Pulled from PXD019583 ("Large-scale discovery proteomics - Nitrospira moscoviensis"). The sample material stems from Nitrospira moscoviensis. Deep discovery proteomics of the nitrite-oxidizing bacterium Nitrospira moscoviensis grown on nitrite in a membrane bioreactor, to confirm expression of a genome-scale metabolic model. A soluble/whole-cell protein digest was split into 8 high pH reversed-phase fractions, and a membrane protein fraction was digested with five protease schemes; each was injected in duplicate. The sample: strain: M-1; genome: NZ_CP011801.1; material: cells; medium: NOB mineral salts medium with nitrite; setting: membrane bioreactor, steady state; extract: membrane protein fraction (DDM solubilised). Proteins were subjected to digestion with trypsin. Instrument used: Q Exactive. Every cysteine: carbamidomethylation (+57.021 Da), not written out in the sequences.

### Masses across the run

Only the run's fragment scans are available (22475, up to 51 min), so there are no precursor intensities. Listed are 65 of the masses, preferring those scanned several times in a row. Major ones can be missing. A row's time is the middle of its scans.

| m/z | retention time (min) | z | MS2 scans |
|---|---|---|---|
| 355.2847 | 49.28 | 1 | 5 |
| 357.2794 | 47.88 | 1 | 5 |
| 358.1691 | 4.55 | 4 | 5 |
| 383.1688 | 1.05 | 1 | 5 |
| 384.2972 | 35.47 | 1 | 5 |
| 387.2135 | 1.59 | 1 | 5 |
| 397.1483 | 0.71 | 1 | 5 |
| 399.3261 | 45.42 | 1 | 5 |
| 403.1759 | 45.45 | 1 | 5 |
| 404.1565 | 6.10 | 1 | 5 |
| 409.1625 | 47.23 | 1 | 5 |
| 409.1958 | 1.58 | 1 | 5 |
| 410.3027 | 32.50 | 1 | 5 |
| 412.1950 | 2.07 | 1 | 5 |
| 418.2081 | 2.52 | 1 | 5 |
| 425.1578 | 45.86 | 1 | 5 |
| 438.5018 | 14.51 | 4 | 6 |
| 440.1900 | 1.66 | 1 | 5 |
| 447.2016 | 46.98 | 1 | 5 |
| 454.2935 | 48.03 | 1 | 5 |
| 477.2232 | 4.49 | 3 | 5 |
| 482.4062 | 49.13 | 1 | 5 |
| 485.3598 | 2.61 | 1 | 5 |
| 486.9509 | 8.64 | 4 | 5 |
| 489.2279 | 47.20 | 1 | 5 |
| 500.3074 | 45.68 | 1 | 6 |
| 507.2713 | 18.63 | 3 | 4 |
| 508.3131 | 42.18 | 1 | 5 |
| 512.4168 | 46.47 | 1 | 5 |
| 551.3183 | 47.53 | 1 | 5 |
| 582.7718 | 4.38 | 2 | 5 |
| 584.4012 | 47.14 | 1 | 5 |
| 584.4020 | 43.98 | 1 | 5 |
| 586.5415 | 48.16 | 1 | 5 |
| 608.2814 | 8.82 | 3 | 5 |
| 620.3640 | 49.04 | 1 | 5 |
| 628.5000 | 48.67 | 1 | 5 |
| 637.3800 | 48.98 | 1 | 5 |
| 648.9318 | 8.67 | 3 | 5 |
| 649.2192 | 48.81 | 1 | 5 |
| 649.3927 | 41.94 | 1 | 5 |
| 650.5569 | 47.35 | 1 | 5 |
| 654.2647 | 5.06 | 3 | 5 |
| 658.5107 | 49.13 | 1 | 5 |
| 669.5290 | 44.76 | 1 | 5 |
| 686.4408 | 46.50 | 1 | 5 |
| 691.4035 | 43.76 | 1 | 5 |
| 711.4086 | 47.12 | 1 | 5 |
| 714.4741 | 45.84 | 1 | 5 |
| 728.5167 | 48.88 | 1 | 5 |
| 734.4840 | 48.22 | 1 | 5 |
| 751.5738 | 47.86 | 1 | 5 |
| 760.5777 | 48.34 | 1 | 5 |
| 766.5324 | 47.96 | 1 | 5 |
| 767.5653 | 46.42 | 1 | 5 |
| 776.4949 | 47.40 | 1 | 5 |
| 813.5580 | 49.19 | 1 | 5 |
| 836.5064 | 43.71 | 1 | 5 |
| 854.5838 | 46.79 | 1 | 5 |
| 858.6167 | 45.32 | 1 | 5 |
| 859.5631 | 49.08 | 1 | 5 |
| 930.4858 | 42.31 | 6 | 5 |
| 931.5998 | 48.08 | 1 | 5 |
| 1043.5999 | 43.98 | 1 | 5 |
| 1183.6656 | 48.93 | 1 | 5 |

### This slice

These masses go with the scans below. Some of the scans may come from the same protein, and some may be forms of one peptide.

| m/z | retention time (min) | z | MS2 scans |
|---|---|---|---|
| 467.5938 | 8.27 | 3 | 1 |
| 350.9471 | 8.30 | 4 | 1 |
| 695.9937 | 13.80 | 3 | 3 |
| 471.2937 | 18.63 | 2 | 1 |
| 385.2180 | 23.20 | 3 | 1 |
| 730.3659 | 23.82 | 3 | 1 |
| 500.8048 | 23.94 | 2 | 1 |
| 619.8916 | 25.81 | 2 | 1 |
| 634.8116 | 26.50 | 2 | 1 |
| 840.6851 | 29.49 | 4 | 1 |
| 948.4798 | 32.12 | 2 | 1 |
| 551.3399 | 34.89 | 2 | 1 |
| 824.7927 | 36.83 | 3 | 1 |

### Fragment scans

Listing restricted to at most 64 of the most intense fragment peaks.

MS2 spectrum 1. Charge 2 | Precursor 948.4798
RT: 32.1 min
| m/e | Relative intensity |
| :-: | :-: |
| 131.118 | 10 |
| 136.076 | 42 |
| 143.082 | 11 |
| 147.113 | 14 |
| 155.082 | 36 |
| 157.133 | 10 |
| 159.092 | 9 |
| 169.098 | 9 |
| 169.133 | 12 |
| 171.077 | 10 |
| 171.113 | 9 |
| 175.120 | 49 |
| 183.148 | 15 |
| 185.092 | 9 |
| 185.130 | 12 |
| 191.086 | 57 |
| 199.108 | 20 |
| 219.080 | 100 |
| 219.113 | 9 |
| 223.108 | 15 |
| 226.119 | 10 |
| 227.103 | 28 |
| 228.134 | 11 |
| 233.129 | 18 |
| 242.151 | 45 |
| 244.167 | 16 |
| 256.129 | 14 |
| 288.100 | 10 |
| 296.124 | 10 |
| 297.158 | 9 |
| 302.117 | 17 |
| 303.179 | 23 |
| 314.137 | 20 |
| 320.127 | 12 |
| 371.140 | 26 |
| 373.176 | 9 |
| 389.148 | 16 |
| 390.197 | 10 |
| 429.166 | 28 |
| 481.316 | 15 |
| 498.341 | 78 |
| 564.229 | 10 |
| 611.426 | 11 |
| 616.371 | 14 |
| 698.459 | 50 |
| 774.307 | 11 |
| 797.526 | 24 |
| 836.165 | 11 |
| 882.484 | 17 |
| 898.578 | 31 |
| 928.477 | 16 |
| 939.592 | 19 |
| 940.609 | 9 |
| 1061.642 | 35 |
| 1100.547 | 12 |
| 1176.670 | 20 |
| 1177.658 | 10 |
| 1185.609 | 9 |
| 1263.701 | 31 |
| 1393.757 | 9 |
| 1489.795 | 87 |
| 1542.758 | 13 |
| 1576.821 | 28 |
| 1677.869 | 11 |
Interpreted peaks: 175.120 (y1), 498.341 (y4), 611.426 (y5), 698.459 (y6), 797.526 (y7), 898.578 (y8), 1061.642 (y9), 1176.670 (y10), 1263.701 (y11), 1489.795 (y13), 1576.821 (y14), 1677.869 (y15), 219.080 (b2), 320.127 (b3), 481.316 (y4-NH3), 155.082 (b2-CH4SO), 256.129 (b3-CH4SO), 302.117 (b3-H2O), 389.148 (b4-H2O), 191.086 (a2), 185.092 (int(SP)), 199.108 (int(PE-CO)), 227.103 (int(PE)), 296.124 (int(SPE-H2O)), 314.137 (int(SPE)), 429.166 (int(PESD)), 136.076 (immonium Y)
Shortlist:
1) M[Oxidation]ATSPESDYTVSIPLLR, probability 0.99

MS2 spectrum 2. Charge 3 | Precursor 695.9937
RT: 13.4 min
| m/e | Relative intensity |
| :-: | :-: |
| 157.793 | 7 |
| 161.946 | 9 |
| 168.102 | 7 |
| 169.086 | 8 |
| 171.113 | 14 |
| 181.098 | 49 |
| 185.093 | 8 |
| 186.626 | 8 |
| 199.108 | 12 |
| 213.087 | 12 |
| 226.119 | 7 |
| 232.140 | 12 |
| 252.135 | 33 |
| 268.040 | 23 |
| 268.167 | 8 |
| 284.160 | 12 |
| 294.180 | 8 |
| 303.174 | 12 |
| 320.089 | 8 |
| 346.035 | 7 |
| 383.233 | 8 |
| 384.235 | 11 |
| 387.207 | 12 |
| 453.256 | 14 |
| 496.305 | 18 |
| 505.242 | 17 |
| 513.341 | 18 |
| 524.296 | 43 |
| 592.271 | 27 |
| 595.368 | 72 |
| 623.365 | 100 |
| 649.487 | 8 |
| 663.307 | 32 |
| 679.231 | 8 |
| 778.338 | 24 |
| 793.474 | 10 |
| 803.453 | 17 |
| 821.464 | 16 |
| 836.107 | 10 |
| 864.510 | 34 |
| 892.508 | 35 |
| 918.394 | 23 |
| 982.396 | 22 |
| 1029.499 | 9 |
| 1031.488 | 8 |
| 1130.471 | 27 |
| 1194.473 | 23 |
Interpreted peaks: -
Shortlist: not identified
Part of the spectrum fits: RAAPGAVPTAPDGM[Oxidation]NASGSEGR/3 at m/z 695.67, with 232.140 (y2), 453.256 (b5), 524.296 (b6), 592.271 (y6), 623.365 (b7), 663.307 (y7), 821.464 (b9)

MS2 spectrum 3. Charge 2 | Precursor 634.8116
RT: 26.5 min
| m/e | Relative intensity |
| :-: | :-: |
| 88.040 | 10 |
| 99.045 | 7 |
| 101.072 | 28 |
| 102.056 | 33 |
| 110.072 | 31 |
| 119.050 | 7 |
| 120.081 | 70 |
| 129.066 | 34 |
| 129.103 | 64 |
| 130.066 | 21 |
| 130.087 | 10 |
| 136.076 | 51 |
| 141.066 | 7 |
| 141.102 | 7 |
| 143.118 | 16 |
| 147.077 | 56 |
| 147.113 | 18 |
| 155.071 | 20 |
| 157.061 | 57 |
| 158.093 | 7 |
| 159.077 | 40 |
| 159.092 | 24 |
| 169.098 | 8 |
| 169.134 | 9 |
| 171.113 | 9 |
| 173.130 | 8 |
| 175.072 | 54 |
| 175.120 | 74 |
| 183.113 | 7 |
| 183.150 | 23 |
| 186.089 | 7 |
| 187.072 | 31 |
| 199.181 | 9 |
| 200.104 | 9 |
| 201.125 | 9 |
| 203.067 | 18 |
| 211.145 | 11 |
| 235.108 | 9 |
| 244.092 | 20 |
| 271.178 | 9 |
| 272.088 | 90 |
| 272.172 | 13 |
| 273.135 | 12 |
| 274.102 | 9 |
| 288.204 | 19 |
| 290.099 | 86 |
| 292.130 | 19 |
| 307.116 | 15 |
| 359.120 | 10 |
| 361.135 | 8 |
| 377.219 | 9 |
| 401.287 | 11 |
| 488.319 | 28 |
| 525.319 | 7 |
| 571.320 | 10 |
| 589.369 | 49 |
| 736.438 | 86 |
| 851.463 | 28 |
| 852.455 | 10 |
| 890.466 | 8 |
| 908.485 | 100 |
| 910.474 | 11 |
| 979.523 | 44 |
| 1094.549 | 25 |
Interpreted peaks: 175.120 (y1), 288.204 (y2), 401.287 (y3), 488.319 (y4), 589.369 (y5), 736.438 (y6), 851.463 (y7), 908.485 (y8), 979.523 (y9), 1094.549 (y10), 175.072 (b2), 290.099 (b3), 361.135 (b4), 158.093 (y1-NH3), 271.178 (y2-NH3), 157.061 (b2-H2O), 272.088 (b3-H2O), 147.077 (a2), 101.072 (int(AG-CO)), 129.066 (int(AG)), 159.077 (int(DA-CO)), 173.130 (int(SL-CO)), 183.113 (int(SL-H2O)), 187.072 (int(DA)), 201.125 (int(SL)), 203.067 (int(SD)), 244.092 (int(DAG)), 274.102 (int(SDA)), 359.120 (int(DAGD)), 88.040 (immonium D), 120.081 (immonium F)
Shortlist:
1) SSDAGDFTSLIR, probability 0.99

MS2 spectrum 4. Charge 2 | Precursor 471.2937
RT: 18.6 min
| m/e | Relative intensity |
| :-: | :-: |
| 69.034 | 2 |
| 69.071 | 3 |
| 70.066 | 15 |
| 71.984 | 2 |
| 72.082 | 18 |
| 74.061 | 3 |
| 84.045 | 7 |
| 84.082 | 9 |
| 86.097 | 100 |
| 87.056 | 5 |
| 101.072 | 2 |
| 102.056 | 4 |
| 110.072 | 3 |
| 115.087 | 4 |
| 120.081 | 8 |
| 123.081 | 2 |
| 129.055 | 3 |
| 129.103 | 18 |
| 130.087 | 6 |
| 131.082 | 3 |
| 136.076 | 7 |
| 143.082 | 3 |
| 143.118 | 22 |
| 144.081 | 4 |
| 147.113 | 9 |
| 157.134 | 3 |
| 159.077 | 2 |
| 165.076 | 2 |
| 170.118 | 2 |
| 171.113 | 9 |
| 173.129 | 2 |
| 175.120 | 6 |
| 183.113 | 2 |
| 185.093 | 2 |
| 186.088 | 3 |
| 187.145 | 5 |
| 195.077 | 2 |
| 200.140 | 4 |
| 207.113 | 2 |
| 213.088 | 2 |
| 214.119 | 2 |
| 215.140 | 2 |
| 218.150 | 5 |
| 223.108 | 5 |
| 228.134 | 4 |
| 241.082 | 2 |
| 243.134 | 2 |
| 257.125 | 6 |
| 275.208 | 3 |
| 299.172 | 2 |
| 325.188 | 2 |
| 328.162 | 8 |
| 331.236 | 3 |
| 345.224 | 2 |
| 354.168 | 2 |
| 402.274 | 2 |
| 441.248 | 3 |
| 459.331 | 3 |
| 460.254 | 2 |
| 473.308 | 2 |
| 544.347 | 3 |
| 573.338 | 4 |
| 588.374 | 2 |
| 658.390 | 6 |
Interpreted peaks: 147.113 (y1), 218.150 (y2), 331.236 (y3), 402.274 (y4), 473.308 (y5), 544.347 (y6), 658.390 (y7), 171.113 (b2), 129.103 (y1-H2O), 130.087 (y1-NH3), 200.140 (y2-H2O), 143.118 (a2), 115.087 (int(AA-CO)), 143.082 (int(AA)), 186.088 (int(NA)), 214.119 (int(AAA)), 228.134 (int(IN)), 257.125 (int(NAA)), 299.172 (int(INA)), 328.162 (int(NAAA)), 84.082 (immonium K-NH3), 86.097 (immonium L/I), 87.056 (immonium N)
Shortlist:
1) GLINAAAIAK, probability 0.99

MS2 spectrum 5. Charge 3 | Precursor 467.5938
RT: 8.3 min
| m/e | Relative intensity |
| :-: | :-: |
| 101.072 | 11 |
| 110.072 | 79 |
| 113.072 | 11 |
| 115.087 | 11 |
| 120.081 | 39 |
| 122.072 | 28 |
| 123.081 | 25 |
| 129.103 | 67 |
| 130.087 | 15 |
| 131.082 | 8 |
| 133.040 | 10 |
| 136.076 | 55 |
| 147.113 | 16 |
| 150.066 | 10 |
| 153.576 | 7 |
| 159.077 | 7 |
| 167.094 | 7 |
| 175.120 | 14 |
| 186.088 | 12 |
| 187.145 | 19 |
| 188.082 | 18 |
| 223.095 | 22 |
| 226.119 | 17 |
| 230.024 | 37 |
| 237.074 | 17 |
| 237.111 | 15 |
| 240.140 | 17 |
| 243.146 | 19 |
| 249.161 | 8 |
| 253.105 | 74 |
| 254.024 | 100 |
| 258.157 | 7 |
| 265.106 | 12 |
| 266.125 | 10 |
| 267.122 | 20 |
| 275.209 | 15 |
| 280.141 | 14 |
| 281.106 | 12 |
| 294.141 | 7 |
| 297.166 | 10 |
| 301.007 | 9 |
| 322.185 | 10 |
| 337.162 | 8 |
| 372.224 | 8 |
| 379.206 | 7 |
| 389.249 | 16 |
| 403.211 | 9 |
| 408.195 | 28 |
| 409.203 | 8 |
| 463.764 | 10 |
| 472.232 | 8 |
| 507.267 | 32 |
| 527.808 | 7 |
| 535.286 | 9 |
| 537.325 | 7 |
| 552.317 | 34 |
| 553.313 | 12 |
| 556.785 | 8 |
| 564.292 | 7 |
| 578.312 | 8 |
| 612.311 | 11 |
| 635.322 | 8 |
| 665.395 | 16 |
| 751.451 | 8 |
Interpreted peaks: 147.113 (y1), 275.209 (y2), 389.249 (y3), 552.317 (y4), 665.395 (y5), 280.141 (b3), 408.195 (b4), 507.267 (b5), 578.312 (b6), 635.322 (b7), 129.103 (y1-H2O), 130.087 (y1-NH3), 372.224 (y3-NH3), 535.286 (y4-NH3), 115.087 (a2), 337.162 (int(AHQ)), 101.072 (immonium Q), 110.072 (immonium H), 136.076 (immonium Y)
Shortlist:
1) AAHQVAGTLYNKK, probability 0.99

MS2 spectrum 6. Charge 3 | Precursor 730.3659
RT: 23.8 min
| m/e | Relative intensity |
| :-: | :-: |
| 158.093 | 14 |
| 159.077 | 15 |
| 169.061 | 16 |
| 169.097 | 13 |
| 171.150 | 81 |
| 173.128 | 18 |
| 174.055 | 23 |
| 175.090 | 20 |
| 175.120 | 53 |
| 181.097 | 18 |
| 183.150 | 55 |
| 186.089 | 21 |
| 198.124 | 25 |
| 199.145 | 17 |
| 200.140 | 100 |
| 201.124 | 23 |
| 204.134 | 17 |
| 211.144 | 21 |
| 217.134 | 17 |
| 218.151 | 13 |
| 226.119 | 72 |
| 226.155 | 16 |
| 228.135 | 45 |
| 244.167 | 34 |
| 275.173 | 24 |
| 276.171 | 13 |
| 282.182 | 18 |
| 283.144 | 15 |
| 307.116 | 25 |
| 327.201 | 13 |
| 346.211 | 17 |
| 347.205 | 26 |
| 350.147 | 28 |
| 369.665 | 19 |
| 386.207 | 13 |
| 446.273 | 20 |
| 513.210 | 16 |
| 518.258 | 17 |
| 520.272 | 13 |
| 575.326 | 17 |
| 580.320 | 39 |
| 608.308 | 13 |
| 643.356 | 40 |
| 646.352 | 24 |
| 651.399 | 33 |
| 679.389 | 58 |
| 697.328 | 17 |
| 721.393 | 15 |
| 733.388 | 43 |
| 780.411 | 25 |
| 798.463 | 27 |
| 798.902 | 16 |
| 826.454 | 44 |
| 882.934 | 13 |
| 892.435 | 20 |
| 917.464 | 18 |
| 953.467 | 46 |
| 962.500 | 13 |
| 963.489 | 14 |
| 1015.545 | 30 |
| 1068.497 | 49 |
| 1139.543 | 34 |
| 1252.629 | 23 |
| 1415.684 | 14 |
Interpreted peaks: 175.120 (y1), 276.171 (y2), 347.205 (y3), 446.273 (y4), 575.326 (y5), 646.352 (y6), 733.388 (y7), 953.467 (y9), 1068.497 (y10), 1139.543 (y11), 1252.629 (y12), 1415.684 (y13), 199.145 (b2), 158.093 (y1-NH3), 171.150 (a2), 350.147 (int(PDH)), 513.210 (int(PDHY))
Shortlist:
1) VVPQPDHYLAN[Deamidated]GYSAEVATR with an M+1 precursor, probability 0.90

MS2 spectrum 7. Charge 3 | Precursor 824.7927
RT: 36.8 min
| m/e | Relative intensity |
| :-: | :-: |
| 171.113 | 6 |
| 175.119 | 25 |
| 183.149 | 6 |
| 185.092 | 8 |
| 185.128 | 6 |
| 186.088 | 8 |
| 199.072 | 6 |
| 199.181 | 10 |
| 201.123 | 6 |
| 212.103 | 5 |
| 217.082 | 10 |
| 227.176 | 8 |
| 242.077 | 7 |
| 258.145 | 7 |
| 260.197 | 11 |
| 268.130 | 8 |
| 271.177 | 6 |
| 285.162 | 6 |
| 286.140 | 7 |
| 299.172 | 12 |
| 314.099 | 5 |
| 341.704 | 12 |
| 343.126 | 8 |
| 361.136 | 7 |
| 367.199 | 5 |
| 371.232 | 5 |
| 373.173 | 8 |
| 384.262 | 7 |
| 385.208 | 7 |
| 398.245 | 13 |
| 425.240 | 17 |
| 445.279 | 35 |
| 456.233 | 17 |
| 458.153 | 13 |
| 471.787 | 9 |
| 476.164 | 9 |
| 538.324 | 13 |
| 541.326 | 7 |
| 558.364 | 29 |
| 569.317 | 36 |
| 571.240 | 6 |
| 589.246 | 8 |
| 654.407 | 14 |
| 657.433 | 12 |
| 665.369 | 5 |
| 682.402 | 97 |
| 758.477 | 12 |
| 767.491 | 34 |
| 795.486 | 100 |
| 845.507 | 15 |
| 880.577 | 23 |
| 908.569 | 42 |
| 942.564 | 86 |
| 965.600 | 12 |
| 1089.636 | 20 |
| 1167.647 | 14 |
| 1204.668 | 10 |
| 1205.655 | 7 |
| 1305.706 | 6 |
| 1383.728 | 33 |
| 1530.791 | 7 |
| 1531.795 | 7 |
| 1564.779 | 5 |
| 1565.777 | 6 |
Interpreted peaks: 260.197 (y2), 445.279 (y4), 558.364 (y5), 657.433 (y6), 758.477 (y7), 845.507 (y8), 942.564 (y9), 471.787 (y9^2+), 1089.636 (y10), 1204.668 (y11), 1305.706 (y12), 1564.779 (y15), 456.233 (b5), 569.317 (b6), 285.162 (b6^2+), 682.402 (b7), 341.704 (b7^2+), 795.486 (b8), 398.245 (b8^2+), 908.569 (b9), 965.600 (b10), 1167.647 (b12), 1383.728 (b14), 1530.791 (b15), 371.232 (y3-NH3), 665.369 (b7-NH3), 541.326 (a6), 654.407 (a7), 767.491 (a8), 880.577 (a9), 171.113 (int(IG)), 185.092 (int(PS)), 185.128 (int(AL)), 186.088 (int(NA)), 199.072 (int(DT-H2O)), 199.181 (int(LL-CO)), 201.123 (int(TV)), 217.082 (int(DT)), 227.176 (int(LL)), 258.145 (int(IGS)), 268.130 (int(PST-H2O)), 286.140 (int(PST)), 299.172 (int(NAL)), 361.136 (int(GSDT)), 373.173 (int(IGSD)), 385.208 (int(PSTV)), 1531.795 (b15 13C), 1565.777 (y15 13C)
Shortlist:
1) RGGNALLIIGSDTDFPSTVLGQIK, probability 0.99

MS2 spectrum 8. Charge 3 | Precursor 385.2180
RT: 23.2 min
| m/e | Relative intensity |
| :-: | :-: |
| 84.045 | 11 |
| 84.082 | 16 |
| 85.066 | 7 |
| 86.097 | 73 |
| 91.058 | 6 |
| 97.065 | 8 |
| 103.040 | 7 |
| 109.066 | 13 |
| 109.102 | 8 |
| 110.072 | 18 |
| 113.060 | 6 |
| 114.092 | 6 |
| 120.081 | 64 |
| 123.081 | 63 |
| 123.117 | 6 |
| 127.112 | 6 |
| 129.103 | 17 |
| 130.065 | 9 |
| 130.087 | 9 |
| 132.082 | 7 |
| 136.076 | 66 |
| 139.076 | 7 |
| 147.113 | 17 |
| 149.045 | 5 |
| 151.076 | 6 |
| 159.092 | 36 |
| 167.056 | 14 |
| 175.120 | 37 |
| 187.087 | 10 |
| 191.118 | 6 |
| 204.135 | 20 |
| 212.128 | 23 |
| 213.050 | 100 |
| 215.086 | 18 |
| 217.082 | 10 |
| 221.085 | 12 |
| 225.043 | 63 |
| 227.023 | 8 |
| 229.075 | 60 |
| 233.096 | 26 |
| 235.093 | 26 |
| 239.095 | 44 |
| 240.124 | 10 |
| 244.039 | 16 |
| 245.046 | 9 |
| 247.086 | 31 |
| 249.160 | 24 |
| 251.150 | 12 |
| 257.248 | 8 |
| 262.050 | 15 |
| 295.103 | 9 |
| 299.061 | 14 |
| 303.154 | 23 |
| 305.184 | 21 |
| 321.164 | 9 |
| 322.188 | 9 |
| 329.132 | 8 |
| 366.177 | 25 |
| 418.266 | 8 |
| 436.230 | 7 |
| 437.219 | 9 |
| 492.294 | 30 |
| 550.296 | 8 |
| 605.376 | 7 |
Interpreted peaks: 147.113 (y1), 204.135 (y2), 305.184 (y3), 418.266 (y4), 251.150 (b2), 366.177 (b3), 550.296 (b5), 129.103 (y1-H2O), 130.087 (y1-NH3), 84.082 (immonium K-NH3), 86.097 (immonium L/I), 110.072 (immonium H), 159.092 (immonium W)
Shortlist:
1) LHDLAWITGK, probability 0.99

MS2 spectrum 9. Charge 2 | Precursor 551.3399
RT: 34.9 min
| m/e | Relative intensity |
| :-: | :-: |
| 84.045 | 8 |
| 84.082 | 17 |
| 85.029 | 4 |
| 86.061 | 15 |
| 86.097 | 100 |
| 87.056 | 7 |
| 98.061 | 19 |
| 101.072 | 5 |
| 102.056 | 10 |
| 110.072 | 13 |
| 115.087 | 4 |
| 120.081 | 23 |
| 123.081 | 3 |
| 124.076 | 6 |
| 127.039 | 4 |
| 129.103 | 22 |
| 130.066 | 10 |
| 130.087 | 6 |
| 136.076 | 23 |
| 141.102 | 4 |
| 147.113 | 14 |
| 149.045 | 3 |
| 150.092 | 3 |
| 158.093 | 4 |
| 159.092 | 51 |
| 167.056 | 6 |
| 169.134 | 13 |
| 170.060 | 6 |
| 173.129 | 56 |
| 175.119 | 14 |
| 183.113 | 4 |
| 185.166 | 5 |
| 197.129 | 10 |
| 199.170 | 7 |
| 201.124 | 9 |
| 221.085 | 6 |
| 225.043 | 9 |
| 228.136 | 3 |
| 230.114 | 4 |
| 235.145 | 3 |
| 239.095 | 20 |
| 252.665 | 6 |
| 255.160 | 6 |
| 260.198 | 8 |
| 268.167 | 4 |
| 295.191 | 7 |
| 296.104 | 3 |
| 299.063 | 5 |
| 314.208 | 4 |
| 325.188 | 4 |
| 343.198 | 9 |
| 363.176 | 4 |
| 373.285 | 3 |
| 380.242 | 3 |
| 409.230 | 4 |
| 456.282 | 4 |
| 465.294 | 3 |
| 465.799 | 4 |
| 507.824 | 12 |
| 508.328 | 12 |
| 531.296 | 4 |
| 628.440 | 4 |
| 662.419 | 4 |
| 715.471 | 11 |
Interpreted peaks: 147.113 (y1), 260.198 (y2), 373.285 (y3), 628.440 (y6), 715.471 (y7), 507.824 (y9^2+), 201.124 (b2), 129.103 (y1-H2O), 130.087 (y1-NH3), 183.113 (b2-H2O), 173.129 (a2), 230.114 (int(SAA)), 343.198 (int(SAAL)), 84.082 (immonium K-NH3), 86.097 (immonium L/I), 159.092 (immonium W), 508.328 (y9^2+ 13C)
Shortlist:
1) SLWSAALLLK, probability 0.99

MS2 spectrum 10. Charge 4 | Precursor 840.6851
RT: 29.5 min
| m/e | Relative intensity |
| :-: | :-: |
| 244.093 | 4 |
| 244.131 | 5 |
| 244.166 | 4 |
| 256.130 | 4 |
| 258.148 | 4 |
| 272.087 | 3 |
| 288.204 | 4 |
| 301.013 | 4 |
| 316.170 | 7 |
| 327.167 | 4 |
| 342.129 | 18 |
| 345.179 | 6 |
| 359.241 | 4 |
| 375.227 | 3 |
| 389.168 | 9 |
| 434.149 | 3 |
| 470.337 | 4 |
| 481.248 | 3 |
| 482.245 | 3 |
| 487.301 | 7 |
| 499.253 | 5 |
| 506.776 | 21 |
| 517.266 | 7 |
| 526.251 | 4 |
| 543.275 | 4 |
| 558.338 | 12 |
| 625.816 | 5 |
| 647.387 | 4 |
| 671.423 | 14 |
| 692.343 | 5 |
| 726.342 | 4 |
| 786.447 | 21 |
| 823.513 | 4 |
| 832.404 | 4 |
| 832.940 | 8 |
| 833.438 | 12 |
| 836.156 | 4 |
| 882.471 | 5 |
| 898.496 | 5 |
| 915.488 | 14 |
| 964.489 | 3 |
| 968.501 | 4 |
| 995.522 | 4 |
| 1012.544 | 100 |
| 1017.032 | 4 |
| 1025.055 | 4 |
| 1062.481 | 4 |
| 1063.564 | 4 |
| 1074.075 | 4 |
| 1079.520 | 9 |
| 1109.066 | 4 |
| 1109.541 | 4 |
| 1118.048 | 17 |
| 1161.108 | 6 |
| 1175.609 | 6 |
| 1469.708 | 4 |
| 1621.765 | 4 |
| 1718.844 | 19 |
Interpreted peaks: 288.204 (y2), 359.241 (y3), 487.301 (y4), 558.338 (y5), 671.423 (y6), 786.447 (y7), 915.488 (y8), 1012.544 (y9), 506.776 (y9^2+), 389.168 (b4), 517.266 (b5), 968.501 (b10), 832.940 (b17^2+), 1017.032 (b21^2+), 1118.048 (b23^2+), 995.522 (y9-NH3), 256.130 (b3-H2O), 499.253 (b5-H2O), 327.167 (b7-H2O^2+), 1109.541 (b23-NH3^2+), 244.131 (int(DK)), 342.129 (int(PED)), 345.179 (int(TDK)), 526.251 (int(PEDLA)), 833.438 (b17^2+ 13C)
Shortlist:
1) ATTDKPGPLSTSPRPTGPPSSSDIPEDLAQALR, probability 0.90

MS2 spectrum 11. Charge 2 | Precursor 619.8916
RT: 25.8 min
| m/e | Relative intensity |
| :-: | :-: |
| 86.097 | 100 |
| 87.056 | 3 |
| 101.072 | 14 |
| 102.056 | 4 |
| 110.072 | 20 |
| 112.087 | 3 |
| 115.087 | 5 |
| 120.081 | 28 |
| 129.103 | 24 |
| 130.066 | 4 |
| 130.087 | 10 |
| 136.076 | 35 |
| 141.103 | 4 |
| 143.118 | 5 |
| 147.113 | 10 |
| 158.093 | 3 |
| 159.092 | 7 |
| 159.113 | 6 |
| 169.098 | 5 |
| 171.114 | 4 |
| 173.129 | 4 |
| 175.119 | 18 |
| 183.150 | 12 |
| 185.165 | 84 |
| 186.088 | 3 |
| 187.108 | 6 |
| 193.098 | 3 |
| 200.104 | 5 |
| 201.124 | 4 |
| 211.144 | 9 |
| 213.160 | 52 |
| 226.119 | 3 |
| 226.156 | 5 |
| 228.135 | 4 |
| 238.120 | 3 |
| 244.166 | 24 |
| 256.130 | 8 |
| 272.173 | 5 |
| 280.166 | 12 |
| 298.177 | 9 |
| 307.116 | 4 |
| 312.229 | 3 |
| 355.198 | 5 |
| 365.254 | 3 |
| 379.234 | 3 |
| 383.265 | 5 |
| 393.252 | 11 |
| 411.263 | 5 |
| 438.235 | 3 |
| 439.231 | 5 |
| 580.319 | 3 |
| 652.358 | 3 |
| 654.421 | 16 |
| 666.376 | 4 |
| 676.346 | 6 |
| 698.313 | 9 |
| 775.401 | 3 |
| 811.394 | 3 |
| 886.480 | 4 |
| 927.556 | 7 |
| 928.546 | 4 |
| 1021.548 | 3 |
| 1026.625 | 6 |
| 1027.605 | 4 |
Interpreted peaks: 147.113 (y1), 244.166 (y2), 654.421 (y6), 927.556 (y9), 1026.625 (y10), 213.160 (b2), 312.229 (b3), 129.103 (y1-H2O), 130.087 (y1-NH3), 226.156 (y2-H2O), 185.165 (a2), 159.113 (int(VS-CO)), 169.098 (int(VS-H2O)), 173.129 (int(LS-CO)), 183.150 (int(PL-CO)), 187.108 (int(VS)), 201.124 (int(LS)), 211.144 (int(PL)), 280.166 (int(PLS-H2O)), 298.177 (int(PLS)), 411.263 (int(PLSI)), 86.097 (immonium L/I)
Shortlist:
1) VIVSSVPLSIPK, probability 0.90

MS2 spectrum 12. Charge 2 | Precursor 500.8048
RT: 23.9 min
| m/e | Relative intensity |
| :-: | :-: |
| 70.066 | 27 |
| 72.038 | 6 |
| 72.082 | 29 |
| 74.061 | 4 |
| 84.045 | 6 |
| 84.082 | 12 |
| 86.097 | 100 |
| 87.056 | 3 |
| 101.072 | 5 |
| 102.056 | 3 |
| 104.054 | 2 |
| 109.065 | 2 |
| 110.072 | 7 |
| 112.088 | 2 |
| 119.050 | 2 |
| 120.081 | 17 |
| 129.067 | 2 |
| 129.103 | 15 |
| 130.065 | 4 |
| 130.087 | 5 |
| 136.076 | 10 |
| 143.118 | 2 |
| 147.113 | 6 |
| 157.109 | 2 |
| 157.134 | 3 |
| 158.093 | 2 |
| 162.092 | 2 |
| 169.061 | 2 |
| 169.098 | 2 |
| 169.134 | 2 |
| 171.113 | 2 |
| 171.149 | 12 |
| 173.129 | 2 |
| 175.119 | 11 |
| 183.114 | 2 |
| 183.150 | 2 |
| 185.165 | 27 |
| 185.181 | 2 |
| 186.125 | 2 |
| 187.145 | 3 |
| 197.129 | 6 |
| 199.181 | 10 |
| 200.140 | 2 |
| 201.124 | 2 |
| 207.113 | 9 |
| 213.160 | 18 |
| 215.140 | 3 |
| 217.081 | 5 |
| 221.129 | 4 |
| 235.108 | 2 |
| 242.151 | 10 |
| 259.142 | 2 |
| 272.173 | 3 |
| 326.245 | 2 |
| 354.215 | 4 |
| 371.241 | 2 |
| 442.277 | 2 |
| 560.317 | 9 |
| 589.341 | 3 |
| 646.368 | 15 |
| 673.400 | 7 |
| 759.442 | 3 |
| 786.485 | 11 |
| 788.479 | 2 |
Interpreted peaks: 175.119 (y1), 371.241 (y3), 442.277 (y4), 589.341 (y5), 646.368 (y6), 129.067 (b2), 242.151 (b3), 157.109 (y1-H2O), 158.093 (y1-NH3), 354.215 (y3-NH3), 101.072 (a2), 143.118 (int(IG-CO)), 169.098 (int(AP)), 169.134 (int(PV-CO)), 171.113 (int(IG)), 197.129 (int(PV)), 70.066 (immonium P), 72.082 (immonium V), 86.097 (immonium L/I), 112.088 (immonium R-NH3), 120.081 (immonium F)
Shortlist:
1) GALIGFAPVR, probability 0.90
Apparently also in the isolation window: VILIGNLTR/2 at m/z 499.82, with 213.160 (b2), 326.245 (b3), 560.317 (y5), 673.400 (y6), 786.485 (y7)

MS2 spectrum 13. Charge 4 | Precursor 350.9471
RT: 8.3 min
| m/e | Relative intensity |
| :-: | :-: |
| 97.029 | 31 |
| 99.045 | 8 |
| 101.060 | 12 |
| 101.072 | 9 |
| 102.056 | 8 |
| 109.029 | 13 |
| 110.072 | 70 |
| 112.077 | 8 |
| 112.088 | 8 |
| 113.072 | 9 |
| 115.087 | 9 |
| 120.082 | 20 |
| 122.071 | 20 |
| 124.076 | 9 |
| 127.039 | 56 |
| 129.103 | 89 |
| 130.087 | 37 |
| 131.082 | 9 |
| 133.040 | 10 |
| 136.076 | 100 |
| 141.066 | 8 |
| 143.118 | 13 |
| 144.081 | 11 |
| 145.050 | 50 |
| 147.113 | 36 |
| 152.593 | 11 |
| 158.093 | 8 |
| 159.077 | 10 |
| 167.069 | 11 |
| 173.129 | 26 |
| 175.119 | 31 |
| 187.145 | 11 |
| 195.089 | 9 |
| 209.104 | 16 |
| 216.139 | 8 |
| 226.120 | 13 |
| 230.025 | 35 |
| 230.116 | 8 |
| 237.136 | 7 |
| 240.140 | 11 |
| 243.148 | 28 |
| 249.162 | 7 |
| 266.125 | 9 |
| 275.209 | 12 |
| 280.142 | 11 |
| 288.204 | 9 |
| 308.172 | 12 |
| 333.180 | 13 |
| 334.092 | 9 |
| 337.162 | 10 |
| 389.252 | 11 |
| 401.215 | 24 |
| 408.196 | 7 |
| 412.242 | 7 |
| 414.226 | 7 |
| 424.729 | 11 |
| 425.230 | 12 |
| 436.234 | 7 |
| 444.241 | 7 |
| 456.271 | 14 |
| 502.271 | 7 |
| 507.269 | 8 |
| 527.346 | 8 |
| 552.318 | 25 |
Same neutral mass as scan 5, in a different charge state and at about the same time. The peaks in common include scan 5's b3, b4, b5, y1, y2, y3 and y4.
Interpreted peaks: 147.113 (y1), 275.209 (y2), 389.252 (y3), 552.318 (y4), 412.242 (y7^2+), 280.142 (b3), 408.196 (b4), 507.269 (b5), 425.230 (b9^2+), 129.103 (y1-H2O), 130.087 (y1-NH3), 115.087 (a2), 230.116 (int(AGT)), 337.162 (int(AHQ)), 436.234 (int(AHQV)), 101.072 (immonium Q), 110.072 (immonium H), 136.076 (immonium Y)
Shortlist:
1) AAHQVAGTLYNKK, probability 0.99

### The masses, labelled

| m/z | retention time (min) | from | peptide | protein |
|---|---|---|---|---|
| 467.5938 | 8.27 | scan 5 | AAHQVAGTLYNKK | serA |
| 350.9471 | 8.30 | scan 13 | AAHQVAGTLYNKK | serA |
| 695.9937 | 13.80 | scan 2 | no label | - |
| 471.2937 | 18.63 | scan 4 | GLINAAAIAK | serA |
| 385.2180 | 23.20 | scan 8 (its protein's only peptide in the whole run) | LHDLAWITGK | Putative NADH-quinone oxidoreductase, subunit G (A0A0K2G6N0) (rests on one peptide) |
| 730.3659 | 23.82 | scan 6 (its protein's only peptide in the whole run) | VVPQPDHYLAN[Deamidated]GYSAEVATR with an M+1 precursor | Putative NADH-quinone oxidoreductase, subunit G (A0A0K2G6N0) (rests on one peptide) |
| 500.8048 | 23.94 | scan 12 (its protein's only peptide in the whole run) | GALIGFAPVR | histidine kinase (A0A0K2GGD8) (rests on one peptide) |
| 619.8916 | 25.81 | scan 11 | VIVSSVPLSIPK | Phosphodiesterase/alkaline phosphatase D (A0A0K2G8U6) |
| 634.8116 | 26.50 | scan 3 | SSDAGDFTSLIR | serA |
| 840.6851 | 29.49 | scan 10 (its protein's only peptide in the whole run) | ATTDKPGPLSTSPRPTGPPSSSDIPEDLAQALR | histidine kinase (A0A0K2G7L0) (rests on one peptide) |
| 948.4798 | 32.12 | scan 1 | M[Oxidation]ATSPESDYTVSIPLLR | Phosphodiesterase/alkaline phosphatase D (A0A0K2G8U6) |
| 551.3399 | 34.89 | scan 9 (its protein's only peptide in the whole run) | SLWSAALLLK | Uncharacterized protein (A0A0K2GH76) (rests on one peptide) |
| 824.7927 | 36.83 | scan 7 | RGGNALLIIGSDTDFPSTVLGQIK | serA |

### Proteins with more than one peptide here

- Scans 1 and 11: 2 peptides of Phosphodiesterase/alkaline phosphatase D (NITMOv2_0926, A0A0K2G8U6). These scans cover residues 99-115 and 349-360 of its 491 residues.
- Scans 3, 4, 5, 7 and 13: 4 peptides of D-3-phosphoglycerate dehydrogenase (serA, A0A0K2GHQ9). These scans cover residues 213-222, 407-418, 426-438 and 494-517 of its 531 residues.
- Scans 6 and 8: 2 peptides of Putative NADH-quinone oxidoreductase, subunit G (NITMOv2_0163, A0A0K2G6N0). These scans cover residues 544-553 and 753-772 of its 901 residues.